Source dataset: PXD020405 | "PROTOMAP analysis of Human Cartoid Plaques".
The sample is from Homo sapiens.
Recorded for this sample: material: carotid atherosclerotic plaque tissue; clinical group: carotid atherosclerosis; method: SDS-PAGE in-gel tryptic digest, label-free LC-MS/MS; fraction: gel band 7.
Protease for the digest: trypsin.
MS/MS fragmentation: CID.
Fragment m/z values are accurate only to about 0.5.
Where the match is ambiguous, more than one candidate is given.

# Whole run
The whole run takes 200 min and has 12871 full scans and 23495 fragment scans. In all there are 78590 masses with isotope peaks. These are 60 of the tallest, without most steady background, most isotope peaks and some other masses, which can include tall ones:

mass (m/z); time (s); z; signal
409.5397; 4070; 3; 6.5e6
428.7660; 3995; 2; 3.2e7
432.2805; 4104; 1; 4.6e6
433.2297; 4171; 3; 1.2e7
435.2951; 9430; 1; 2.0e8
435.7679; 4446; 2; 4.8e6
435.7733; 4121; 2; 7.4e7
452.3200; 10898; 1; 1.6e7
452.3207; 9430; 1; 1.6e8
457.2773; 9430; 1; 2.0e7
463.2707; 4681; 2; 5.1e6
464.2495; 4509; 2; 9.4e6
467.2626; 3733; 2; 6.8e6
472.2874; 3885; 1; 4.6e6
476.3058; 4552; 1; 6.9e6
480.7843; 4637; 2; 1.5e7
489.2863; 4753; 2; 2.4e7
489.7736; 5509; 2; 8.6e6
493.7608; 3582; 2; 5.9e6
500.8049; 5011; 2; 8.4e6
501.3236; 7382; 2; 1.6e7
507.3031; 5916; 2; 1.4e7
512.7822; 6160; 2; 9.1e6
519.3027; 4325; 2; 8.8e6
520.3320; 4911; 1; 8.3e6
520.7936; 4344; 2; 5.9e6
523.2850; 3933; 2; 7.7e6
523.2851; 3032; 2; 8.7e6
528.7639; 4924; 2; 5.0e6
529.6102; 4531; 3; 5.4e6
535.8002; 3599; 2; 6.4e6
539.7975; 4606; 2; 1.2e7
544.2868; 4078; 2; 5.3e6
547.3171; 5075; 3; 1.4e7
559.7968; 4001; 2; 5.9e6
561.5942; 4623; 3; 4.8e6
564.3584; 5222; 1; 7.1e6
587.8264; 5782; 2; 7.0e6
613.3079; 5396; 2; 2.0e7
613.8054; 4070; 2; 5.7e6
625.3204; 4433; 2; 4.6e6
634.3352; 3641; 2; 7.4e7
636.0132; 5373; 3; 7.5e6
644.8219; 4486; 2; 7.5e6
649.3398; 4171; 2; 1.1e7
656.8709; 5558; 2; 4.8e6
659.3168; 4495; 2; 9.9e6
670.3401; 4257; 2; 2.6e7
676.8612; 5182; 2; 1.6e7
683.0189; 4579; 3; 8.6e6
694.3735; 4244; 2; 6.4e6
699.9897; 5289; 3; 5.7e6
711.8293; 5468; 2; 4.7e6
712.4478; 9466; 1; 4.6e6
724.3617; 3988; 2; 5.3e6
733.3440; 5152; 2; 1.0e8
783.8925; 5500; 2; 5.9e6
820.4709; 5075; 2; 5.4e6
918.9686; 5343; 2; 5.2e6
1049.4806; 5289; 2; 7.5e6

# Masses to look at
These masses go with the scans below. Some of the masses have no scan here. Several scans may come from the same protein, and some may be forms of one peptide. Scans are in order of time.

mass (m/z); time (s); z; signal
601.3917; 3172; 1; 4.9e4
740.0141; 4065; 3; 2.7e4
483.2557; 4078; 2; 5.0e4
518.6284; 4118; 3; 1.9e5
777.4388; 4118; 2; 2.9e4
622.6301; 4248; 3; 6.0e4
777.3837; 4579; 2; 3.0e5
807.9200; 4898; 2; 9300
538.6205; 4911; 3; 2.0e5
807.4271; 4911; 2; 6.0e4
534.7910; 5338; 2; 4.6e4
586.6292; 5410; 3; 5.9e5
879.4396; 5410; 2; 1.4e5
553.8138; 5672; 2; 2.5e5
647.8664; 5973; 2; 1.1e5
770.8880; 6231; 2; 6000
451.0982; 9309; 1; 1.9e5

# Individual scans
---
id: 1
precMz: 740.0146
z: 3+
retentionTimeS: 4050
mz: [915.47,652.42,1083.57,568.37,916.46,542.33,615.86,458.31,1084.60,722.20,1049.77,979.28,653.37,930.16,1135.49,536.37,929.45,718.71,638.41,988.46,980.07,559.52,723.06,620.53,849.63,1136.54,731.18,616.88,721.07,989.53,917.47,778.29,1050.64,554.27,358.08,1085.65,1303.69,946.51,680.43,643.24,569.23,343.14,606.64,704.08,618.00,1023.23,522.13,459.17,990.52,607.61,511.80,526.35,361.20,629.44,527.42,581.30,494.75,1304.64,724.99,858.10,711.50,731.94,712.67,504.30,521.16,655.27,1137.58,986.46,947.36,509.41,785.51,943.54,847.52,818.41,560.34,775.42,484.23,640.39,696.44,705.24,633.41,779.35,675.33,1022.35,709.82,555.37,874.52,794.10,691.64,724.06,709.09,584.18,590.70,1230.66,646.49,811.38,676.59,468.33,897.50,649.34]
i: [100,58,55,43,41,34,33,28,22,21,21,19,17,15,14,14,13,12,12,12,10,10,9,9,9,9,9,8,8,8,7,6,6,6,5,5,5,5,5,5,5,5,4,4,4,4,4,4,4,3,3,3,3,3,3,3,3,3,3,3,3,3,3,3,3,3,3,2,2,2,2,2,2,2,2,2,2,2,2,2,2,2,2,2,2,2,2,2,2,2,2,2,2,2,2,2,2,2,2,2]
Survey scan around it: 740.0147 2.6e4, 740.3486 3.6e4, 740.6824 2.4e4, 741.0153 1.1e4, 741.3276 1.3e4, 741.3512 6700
Labelled peaks: y8 = 915.47; b11²⁺ = 652.42; y10 = 1083.57; b9²⁺ = 568.37; y8 13C = 916.46; y10²⁺ = 542.33; y11²⁺ = 615.86; y8²⁺ = 458.31; y10 13C = 1084.60; y17²⁺ = 979.28; b9 = 1135.49; y16²⁺ = 929.45; b8 = 988.46; b9-H2O²⁺ = 559.52; y15²⁺ = 849.63; b9 13C = 1136.54; b8 13C = 989.53; b6 = 778.29; b11 = 1303.69; b3-H2O = 343.14; b3 = 361.20; b11 13C = 1304.64; y4 = 504.30; b4 = 521.16; y9 = 986.46; y7 = 818.41; y5 = 633.41; b6 13C = 779.35; y11 = 1230.66; b5 = 649.34
Putative peptide: C(pam)SVC(cam)KEPIM(ox)PAPGQEETVR
ID confidence: 70%
From: Lipoma-preferred partner (LPP, Q93052), if the peptide is right

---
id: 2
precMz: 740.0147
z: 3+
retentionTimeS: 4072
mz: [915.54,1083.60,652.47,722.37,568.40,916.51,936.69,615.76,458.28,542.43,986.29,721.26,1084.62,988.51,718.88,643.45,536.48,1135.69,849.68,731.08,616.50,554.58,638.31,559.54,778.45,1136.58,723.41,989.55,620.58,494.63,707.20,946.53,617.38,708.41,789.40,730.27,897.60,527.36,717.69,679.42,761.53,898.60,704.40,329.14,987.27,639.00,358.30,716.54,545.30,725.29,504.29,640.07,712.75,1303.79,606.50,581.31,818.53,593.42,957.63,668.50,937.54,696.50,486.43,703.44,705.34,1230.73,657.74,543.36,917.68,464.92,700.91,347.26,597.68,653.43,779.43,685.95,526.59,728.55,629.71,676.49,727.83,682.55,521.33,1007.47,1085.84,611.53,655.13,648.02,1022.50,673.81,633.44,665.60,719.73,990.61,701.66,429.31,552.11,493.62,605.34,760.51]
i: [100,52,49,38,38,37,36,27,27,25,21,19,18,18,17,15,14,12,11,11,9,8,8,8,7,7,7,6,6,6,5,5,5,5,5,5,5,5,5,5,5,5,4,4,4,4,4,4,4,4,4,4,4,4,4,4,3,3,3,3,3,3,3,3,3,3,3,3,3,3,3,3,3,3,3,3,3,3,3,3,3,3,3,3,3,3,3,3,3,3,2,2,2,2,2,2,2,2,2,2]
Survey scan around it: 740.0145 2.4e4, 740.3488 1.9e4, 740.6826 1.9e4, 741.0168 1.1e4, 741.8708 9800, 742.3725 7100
Labelled peaks: y8 = 915.54; y10 = 1083.60; b11²⁺ = 652.47; b9²⁺ = 568.40; y8 13C = 916.51; y16²⁺ = 936.69; y11²⁺ = 615.76; y8²⁺ = 458.28; y10²⁺ = 542.43; y17²⁺ = 986.29; y13²⁺ = 721.26; y10 13C = 1084.62; b8 = 988.51; b11-H2O²⁺ = 643.45; b9 = 1135.69; y15²⁺ = 849.68; b6 = 778.45; b9 13C = 1136.58; b8 13C = 989.55; y6 = 761.53; b3-H2O = 329.14; y3-NH3 = 358.30; y4 = 504.29; y7 = 818.53; y11 = 1230.73; b12²⁺ = 700.91; b3 = 347.26; b6 13C = 779.43; b4 = 521.33; b18²⁺ = 1022.50; y5 = 633.44
Putative peptide: C(cam)SVC(pam)KEPIM(ox)PAPGQEETVR
ID confidence: 90%
From: Lipoma-preferred partner (LPP, Q93052)

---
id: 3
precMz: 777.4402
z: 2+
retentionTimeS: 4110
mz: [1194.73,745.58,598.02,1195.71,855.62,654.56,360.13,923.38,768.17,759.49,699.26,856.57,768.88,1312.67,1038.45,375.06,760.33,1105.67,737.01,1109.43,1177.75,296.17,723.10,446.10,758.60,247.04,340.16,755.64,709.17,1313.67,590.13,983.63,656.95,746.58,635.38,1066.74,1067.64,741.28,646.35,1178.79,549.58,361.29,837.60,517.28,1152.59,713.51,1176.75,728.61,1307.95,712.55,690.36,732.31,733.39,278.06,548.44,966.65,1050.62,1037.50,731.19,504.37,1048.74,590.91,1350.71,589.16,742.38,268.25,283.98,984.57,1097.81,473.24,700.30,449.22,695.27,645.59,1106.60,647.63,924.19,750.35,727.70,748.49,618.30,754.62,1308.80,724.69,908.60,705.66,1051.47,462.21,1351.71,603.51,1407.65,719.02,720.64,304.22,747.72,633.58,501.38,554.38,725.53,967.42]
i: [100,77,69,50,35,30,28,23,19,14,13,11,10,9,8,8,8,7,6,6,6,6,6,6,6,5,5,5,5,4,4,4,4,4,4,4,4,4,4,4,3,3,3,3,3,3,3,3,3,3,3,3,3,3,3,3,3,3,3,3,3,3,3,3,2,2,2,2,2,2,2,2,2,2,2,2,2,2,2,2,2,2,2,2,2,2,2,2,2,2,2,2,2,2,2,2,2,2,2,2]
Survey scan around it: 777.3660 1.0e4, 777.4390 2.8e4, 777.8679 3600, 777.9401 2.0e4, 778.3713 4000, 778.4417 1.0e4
Labelled peaks: y11 = 1194.73; y11²⁺ = 598.02; y11 13C = 1195.71; y8 = 855.62; y12²⁺ = 654.56; b3 = 360.13; b6 = 699.26; y8 13C = 856.57; y11-NH3 = 1177.75; y7 = 758.60; b2 = 247.04; y9 = 983.63; b3 13C = 361.29; y8-H2O = 837.60; y11-H2O = 1176.75; y5 = 548.44; y9-NH3 = 966.65; y9 13C = 984.57; y10 = 1097.81; b6 13C = 700.30
Putative peptide: M(ox)VIPNQPPLTATKK
ID confidence: 99%
From: Lipoma-preferred partner (LPP, Q93052)

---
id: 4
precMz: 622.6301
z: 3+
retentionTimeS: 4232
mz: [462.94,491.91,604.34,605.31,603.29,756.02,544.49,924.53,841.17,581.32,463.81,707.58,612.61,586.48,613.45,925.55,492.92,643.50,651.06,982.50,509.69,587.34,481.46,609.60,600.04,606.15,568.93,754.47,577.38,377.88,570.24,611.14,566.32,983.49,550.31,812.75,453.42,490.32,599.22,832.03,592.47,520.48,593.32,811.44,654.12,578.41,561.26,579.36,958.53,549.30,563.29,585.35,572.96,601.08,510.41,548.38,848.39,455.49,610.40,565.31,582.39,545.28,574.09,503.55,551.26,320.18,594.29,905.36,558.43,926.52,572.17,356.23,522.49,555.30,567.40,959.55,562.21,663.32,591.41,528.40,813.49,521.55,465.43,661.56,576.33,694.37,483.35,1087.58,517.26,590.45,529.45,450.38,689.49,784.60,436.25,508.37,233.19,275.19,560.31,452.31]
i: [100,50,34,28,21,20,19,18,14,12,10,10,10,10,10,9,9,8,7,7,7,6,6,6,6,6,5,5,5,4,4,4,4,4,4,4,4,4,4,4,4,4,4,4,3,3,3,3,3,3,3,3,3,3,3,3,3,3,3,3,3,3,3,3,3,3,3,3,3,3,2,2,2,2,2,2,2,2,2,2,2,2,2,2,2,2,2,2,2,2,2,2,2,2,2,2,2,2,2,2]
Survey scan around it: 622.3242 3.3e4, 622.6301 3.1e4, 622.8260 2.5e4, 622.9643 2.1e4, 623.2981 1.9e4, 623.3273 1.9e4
Labelled peaks: y15²⁺ = 756.02; y17²⁺ = 841.17; y5 = 581.32; y14²⁺ = 707.58; b6 = 566.32; b9 = 848.39; y5 13C = 582.39; b4 = 356.23; y6 = 694.37
Putative peptide: GQP(ox)GPP(ox)GPQGPP(ox)GIGYEGR
ID confidence: 35%
From: Collagen alpha-1(XVIII) chain (COL18A1, P39060), if the peptide is right

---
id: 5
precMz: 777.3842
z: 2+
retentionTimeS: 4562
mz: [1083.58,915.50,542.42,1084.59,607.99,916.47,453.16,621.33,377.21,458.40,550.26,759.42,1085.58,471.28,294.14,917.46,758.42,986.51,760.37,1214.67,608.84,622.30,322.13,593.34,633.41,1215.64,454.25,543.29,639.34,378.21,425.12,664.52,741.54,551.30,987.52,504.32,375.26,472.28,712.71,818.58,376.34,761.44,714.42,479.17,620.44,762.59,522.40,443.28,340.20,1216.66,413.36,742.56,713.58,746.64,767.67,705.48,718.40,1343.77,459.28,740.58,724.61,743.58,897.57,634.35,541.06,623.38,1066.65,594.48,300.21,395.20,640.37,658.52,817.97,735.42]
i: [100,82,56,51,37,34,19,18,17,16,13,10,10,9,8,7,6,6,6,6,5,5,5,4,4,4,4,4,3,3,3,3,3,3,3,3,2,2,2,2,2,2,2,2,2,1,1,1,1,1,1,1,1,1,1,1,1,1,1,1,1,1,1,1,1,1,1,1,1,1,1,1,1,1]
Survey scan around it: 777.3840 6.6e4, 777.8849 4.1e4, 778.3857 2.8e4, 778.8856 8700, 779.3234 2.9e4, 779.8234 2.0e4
Relative to scan 2, the neutral mass is about 664.27 Da lighter. Recurring here: that scan's y4, y5, y8, y8²⁺, y10 and y10²⁺. Shifted by that mass: that scan's b9 to 471.28 (b4 here).
Labelled peaks: y10 = 1083.58; y8 = 915.50; y10²⁺ = 542.42; y10 13C = 1084.59; y11²⁺ = 607.99; y8 13C = 916.47; b4-H2O = 453.16; b6-H2O = 621.33; y8²⁺ = 458.40; b5-H2O = 550.26; b4 = 471.28; y9 = 986.51; y11 = 1214.67; b3-H2O = 322.13; y5 = 633.41; y11 13C = 1215.64; b6 = 639.34; y12²⁺ = 664.52; y9 13C = 987.52; y4 = 504.32; y3 = 375.26; b4 13C = 472.28; y5 13C = 634.35; b6 13C = 640.37
Putative peptide: EPIMPAPGQEETVR
ID confidence: 99%
From: Lipoma-preferred partner (LPP, Q93052)

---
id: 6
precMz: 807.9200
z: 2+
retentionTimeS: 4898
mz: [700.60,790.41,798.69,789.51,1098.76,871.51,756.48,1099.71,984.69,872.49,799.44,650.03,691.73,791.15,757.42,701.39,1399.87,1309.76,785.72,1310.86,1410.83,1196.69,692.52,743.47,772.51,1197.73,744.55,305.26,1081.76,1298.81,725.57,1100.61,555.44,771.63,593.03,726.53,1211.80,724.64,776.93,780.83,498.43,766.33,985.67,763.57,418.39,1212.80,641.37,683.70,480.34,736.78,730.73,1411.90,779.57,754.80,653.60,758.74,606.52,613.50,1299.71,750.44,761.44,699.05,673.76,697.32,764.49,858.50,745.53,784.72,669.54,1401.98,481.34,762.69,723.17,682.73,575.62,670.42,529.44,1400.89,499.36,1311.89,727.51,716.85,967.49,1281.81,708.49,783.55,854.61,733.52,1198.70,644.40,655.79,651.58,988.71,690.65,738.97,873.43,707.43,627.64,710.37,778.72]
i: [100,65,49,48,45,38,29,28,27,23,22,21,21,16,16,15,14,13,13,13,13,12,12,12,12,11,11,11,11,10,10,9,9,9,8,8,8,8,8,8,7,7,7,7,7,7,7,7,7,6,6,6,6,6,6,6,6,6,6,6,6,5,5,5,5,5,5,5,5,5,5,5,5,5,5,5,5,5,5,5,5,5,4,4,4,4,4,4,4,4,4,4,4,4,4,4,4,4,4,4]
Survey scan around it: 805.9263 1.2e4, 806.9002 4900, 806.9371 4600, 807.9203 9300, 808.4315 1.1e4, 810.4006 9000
Labelled peaks: precursor-H2O²⁺ = 798.69; y8 = 872.49; b7 = 743.47; y3 = 305.26; b7-H2O = 725.57; y5 = 555.44; b5-H2O = 498.43; y4 = 418.39; b6-NH3 = 613.50; b8 = 858.50; y6 = 670.42; y9-H2O = 967.49; y8 13C = 873.43
Putative peptide: TITSLNLDSN(deam)HITGK
ID confidence: 40%
Alternative assignments: TITSLN(deam)LDSNHITGK [30%]; TITSLNLDSNHITGK isolated at M+1 [10%]
From: Leiomodin-1 (LMOD1, P29536), if the peptide is right

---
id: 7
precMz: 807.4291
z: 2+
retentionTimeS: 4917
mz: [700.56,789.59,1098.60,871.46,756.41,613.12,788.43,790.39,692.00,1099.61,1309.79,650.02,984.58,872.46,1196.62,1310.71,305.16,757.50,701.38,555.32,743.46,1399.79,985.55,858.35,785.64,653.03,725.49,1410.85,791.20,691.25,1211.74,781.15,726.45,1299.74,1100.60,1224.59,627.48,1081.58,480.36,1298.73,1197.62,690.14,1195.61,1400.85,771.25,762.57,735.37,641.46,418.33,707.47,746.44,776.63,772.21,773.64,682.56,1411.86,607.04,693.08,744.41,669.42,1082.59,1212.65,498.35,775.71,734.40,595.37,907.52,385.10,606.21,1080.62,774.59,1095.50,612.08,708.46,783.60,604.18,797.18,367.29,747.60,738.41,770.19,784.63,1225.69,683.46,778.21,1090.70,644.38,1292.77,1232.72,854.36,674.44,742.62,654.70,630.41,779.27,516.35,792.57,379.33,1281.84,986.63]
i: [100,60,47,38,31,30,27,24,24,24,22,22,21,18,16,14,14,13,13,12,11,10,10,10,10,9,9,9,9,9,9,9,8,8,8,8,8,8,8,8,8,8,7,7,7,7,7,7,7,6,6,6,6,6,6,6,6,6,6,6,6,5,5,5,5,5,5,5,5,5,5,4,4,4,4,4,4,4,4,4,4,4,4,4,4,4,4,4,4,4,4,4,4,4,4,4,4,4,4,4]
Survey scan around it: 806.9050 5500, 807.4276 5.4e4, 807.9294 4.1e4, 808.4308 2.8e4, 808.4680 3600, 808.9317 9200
Labelled peaks: y13²⁺ = 700.56; y10 = 1098.60; y8 = 871.46; y7 = 756.41; y10 13C = 1099.61; b12 = 1309.79; y12²⁺ = 650.02; y9 = 984.58; y8 13C = 872.46; b11 = 1196.62; b12 13C = 1310.71; y3 = 305.16; y7 13C = 757.50; y5 = 555.32; b7 = 743.46; y13 = 1399.79; y9 13C = 985.55; b8 = 858.35; b7-H2O = 725.49; b13 = 1410.85; y11 = 1211.74; y10-NH3 = 1081.58; y12 = 1298.73; b11 13C = 1197.62; y13 13C = 1400.85; y4 = 418.33; b13 13C = 1411.86; b7 13C = 744.41; y6 = 669.42; y10-NH3 13C = 1082.59; y11 13C = 1212.65; b5-H2O = 498.35; y10-H2O = 1080.62; y7-H2O = 738.41; b12-NH3 = 1292.77; b6 = 630.41; b5 = 516.35
Putative peptide: TITSLNLDSNHITGK
ID confidence: 99%
From: Leiomodin-1 (LMOD1, P29536)

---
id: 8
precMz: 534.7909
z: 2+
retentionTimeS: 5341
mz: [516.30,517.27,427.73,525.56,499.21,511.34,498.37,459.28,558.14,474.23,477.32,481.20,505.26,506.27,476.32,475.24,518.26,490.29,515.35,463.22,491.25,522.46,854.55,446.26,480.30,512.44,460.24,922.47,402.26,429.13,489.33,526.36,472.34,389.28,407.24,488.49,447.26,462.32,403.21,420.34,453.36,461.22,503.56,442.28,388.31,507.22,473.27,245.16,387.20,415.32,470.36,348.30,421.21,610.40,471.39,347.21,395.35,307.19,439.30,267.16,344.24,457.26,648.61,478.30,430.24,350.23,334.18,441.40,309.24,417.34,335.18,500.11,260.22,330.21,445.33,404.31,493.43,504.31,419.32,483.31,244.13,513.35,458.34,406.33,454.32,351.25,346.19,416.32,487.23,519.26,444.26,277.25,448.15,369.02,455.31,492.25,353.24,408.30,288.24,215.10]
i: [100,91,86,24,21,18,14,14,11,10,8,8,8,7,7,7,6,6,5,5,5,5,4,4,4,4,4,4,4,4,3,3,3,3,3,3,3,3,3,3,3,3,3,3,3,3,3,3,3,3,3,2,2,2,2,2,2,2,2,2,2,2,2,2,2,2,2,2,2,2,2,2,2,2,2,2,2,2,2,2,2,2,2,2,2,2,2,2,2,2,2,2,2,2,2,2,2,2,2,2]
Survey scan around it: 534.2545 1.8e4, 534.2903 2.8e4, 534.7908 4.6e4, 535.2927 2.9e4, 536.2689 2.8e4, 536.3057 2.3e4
Labelled peaks: y8²⁺ = 427.73; precursor-H2O²⁺ = 525.56; y5 = 511.34; b4 = 459.28; b5 = 558.14; y9²⁺ = 477.32; y8 = 854.55; y5 13C = 512.44; b4 13C = 460.24; b9 = 922.47; y6 = 610.40; y2 = 260.22
Putative peptide: (fo)-SVPM(ox)VPPGIK
ID confidence: 75%
Alternative assignments: S(fo)VPM(ox)VPPGIK [5%]; (fo)-SVP(ox)MVPPGIK [5%]
From: Lumican (LUM, P51884)

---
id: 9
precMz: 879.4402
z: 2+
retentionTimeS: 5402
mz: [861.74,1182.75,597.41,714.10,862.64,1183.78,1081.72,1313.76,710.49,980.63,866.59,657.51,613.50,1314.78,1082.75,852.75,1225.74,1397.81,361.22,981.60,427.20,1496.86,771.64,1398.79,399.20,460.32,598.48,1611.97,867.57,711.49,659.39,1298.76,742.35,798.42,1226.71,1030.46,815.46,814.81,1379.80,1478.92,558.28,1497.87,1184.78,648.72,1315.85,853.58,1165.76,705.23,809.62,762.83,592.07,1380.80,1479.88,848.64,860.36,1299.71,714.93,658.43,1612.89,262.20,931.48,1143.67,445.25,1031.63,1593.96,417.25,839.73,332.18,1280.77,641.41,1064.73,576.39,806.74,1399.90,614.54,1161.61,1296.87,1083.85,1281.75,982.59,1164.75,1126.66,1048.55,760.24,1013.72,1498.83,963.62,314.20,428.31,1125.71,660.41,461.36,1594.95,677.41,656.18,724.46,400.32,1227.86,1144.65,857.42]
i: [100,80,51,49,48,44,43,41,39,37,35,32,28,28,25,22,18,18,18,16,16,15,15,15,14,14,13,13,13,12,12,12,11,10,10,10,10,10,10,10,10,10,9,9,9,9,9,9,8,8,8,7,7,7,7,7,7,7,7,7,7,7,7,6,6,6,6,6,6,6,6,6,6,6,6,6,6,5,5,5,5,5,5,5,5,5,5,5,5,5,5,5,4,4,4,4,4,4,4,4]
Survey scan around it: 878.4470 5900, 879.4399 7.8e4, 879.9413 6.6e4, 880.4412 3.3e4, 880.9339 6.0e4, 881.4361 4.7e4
Labelled peaks: y11 = 1182.75; y5 = 597.41; y13²⁺ = 714.10; y11 13C = 1183.78; y10 = 1081.72; y12 = 1313.76; y6 = 710.49; y9 = 980.63; y8 = 866.59; y12²⁺ = 657.51; y12 13C = 1314.78; y10 13C = 1082.75; b13 = 1397.81; y3 = 361.22; y9 13C = 981.60; b4-H2O = 427.20; b14 = 1496.86; y14²⁺ = 771.64; b13 13C = 1398.79; y4 = 460.32; y5 13C = 598.48; b15 or y15-NH3 = 1611.97; y8 13C = 867.57; y6 13C = 711.49; b6-H2O = 659.39; b12 = 1298.76; b10-H2O = 1030.46; b13-H2O = 1379.80; b5-H2O = 558.28; b14 13C = 1497.87; y11-NH3 = 1165.76; y7 = 809.62; y11²⁺ = 592.07; y8-H2O = 848.64; b12 13C = 1299.71; y2 = 262.20; b9-H2O = 931.48; b11-H2O = 1143.67; b4 = 445.25; b15-H2O = 1593.96; a4 = 417.25; b3 = 332.18; b12-H2O = 1280.77; y10-NH3 = 1064.73; b5 = 576.39; b11 = 1161.61; y11-H2O = 1164.75; b10 = 1048.55; y9-NH3 = 963.62; b3-H2O = 314.20; b4-H2O 13C = 428.31; b6-H2O 13C = 660.41; y4 13C = 461.36; b6 = 677.41
Putative peptide: ESDIMTTNGVIHVVDK
ID confidence: 99%
From: Periostin (POSTN, Q15063)

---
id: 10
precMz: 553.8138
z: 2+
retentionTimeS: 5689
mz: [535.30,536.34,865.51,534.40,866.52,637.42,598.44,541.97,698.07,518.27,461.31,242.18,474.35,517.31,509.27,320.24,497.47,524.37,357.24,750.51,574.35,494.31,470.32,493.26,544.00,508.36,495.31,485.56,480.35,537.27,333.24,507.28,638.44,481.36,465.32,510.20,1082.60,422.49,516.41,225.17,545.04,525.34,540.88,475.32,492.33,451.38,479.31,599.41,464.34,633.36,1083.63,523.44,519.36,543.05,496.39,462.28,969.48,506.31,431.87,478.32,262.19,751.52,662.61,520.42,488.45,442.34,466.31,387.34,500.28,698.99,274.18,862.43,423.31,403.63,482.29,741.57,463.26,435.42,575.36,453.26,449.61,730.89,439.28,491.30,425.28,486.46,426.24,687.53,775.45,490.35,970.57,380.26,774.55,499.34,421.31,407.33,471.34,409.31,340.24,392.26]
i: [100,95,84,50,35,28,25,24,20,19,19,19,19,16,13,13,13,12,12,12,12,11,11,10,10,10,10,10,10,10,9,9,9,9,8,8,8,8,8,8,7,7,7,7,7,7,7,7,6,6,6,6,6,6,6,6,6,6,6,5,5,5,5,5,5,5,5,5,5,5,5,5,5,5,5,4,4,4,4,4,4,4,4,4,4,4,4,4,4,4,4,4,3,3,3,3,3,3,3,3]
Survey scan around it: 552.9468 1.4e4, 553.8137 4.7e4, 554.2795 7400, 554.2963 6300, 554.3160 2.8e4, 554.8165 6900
Labelled peaks: y7 = 865.51; y7 13C = 866.52; y5 = 637.42; b2 = 242.18; y4 = 474.35; y8²⁺ = 497.47; b3 = 357.24; y6 = 750.51; b4 = 470.32; y5 13C = 638.44; b2-NH3 = 225.17; y4 13C = 475.32; b5 = 633.36; y6 13C = 751.52; a4 = 442.34; y3 = 387.34; y2 = 274.18; b4-NH3 = 453.26; b4 13C = 471.34; b3-NH3 = 340.24
Putative peptide: LQDLYSIVR
ID confidence: 99%
From: Collagen alpha-1(XVIII) chain (COL18A1, P39060)

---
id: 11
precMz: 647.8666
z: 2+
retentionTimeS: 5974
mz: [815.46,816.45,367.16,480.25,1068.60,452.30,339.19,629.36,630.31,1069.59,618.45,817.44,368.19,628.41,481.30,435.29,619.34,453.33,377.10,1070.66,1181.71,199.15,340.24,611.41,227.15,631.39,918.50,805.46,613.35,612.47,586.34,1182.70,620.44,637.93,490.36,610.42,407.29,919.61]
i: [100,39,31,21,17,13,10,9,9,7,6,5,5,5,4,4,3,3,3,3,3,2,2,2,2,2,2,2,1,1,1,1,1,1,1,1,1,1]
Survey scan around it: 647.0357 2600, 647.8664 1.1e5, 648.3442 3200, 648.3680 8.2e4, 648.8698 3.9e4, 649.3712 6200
Labelled peaks: y7 = 815.46; y7 13C = 816.45; b5 = 480.25; y10 = 1068.60; a5 = 452.30; y10 13C = 1069.59; b5 13C = 481.30; y5 = 619.34; y3 = 377.10; y11 = 1181.71; a2 = 199.15; b2 = 227.15; b9 = 918.50; b8 = 805.46; y11 13C = 1182.70; y5 13C = 620.44; y4 = 490.36; b9 13C = 919.61
Putative peptide: IID(-h2o)GVPVEITEK
ID confidence: 85%
From: Periostin (POSTN, Q15063)

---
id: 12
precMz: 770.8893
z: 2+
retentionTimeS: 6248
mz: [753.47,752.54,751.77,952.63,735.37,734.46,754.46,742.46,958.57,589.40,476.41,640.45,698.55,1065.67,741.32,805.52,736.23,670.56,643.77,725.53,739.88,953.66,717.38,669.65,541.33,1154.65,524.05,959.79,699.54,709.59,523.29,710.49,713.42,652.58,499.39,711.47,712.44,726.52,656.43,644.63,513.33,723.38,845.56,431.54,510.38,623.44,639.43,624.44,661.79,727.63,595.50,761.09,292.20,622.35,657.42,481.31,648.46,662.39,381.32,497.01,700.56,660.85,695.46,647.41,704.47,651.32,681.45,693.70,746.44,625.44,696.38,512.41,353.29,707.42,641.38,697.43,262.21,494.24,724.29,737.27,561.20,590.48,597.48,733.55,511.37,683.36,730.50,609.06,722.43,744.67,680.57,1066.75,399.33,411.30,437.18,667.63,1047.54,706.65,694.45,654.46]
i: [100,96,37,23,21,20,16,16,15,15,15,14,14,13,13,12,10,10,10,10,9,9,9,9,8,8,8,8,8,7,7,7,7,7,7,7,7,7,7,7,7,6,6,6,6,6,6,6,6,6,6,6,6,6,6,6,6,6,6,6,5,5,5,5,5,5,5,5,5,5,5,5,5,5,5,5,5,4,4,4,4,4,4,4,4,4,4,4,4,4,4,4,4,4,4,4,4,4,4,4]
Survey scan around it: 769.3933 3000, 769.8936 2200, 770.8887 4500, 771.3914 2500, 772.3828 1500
Labelled peaks: y8 or b8 = 952.63; y12²⁺ = 735.37; b5 or y5 = 589.40; y4 or b4 = 476.41; y9 or b9 = 1065.67; y7 = 805.52; y6 = 704.47; y2 = 262.21
Putative peptide: AFEQLM(ox)TDLTLSR
ID confidence: 90%
From: CREB-regulated transcription coactivator 3 (CRTC3, Q6UUV7)

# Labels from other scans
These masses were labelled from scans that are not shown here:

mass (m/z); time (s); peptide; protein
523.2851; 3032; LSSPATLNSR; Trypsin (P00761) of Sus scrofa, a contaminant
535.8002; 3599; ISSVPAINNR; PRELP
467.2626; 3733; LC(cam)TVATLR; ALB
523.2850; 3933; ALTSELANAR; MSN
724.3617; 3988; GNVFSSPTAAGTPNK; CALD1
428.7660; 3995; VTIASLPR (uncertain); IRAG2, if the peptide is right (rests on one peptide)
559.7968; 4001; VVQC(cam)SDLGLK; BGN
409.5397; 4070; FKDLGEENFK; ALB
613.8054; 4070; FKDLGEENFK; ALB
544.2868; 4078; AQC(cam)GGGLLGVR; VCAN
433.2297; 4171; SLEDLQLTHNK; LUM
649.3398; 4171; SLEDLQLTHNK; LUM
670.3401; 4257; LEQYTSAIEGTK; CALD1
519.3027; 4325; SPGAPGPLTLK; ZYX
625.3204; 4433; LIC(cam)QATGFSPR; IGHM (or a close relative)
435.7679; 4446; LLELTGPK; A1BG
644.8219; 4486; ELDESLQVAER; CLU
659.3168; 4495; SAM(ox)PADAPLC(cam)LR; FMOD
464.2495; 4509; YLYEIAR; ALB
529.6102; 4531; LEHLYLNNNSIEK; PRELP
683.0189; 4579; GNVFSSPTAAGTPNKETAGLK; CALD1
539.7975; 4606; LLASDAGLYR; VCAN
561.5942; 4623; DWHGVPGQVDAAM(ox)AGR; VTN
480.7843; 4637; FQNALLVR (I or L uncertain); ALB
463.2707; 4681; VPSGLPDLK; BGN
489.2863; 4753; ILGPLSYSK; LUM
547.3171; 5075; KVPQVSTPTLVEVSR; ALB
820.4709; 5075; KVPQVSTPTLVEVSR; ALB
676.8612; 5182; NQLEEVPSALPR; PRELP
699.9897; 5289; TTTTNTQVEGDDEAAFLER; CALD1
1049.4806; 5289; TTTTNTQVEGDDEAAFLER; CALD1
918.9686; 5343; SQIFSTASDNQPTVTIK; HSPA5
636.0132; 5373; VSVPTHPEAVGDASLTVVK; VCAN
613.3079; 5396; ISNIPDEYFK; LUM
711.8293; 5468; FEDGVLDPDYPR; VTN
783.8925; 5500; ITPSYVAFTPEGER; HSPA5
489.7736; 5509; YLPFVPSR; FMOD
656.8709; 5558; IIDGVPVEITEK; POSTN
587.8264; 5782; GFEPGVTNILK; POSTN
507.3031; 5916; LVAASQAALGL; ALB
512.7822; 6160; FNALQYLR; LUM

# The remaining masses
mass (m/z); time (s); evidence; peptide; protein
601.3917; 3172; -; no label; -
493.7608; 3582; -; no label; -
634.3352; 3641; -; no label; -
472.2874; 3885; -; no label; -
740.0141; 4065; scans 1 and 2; C(cam)SVC(pam)KEPIM(ox)PAPGQEETVR; LPP
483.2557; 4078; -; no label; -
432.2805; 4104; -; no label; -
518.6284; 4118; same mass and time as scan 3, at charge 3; M(ox)VIPNQPPLTATKK; LPP
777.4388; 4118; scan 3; M(ox)VIPNQPPLTATKK; LPP
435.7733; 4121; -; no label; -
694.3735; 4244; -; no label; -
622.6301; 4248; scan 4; GQP(ox)GPP(ox)GPQGPP(ox)GIGYEGR (only a guess); COL18A1, if the peptide is right
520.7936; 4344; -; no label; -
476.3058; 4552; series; probably a PEG-type polymer or detergent, one of a series 44.026 Da apart in neutral mass; -
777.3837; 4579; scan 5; EPIMPAPGQEETVR; LPP
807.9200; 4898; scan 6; TITSLNLDSN(deam)HITGK (only a guess); LMOD1, if the peptide is right
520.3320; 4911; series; probably a PEG-type polymer or detergent, one of a series 44.026 Da apart in neutral mass; -
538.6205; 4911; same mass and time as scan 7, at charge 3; TITSLNLDSNHITGK; LMOD1
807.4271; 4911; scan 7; TITSLNLDSNHITGK; LMOD1
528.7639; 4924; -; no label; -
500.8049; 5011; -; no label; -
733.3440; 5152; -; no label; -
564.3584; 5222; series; probably a PEG-type polymer or detergent, one of a series 44.026 Da apart in neutral mass; -
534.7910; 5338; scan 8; (fo)-SVPM(ox)VPPGIK (site uncertain); LUM
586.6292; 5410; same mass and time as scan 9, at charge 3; ESDIMTTNGVIHVVDK; POSTN
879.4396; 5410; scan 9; ESDIMTTNGVIHVVDK; POSTN
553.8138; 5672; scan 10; LQDLYSIVR; COL18A1
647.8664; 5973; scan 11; IID(-h2o)GVPVEITEK; POSTN
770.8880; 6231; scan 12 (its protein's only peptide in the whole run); AFEQLM(ox)TDLTLSR; CRTC3 (rests on one peptide)
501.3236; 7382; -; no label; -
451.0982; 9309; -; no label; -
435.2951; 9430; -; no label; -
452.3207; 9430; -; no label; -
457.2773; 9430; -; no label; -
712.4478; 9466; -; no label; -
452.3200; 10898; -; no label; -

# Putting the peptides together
- Scans 2, 3 and 5: 3 peptides of Lipoma-preferred partner (LPP, Q93052). These scans cover residues 164-177 and 536-554 of its 612 residues. Scan 1 may belong here too.
- Scans 9 and 11: 2 peptides of Periostin (POSTN, Q15063). These scans cover residues 611-626 and 736-747 of its 836 residues.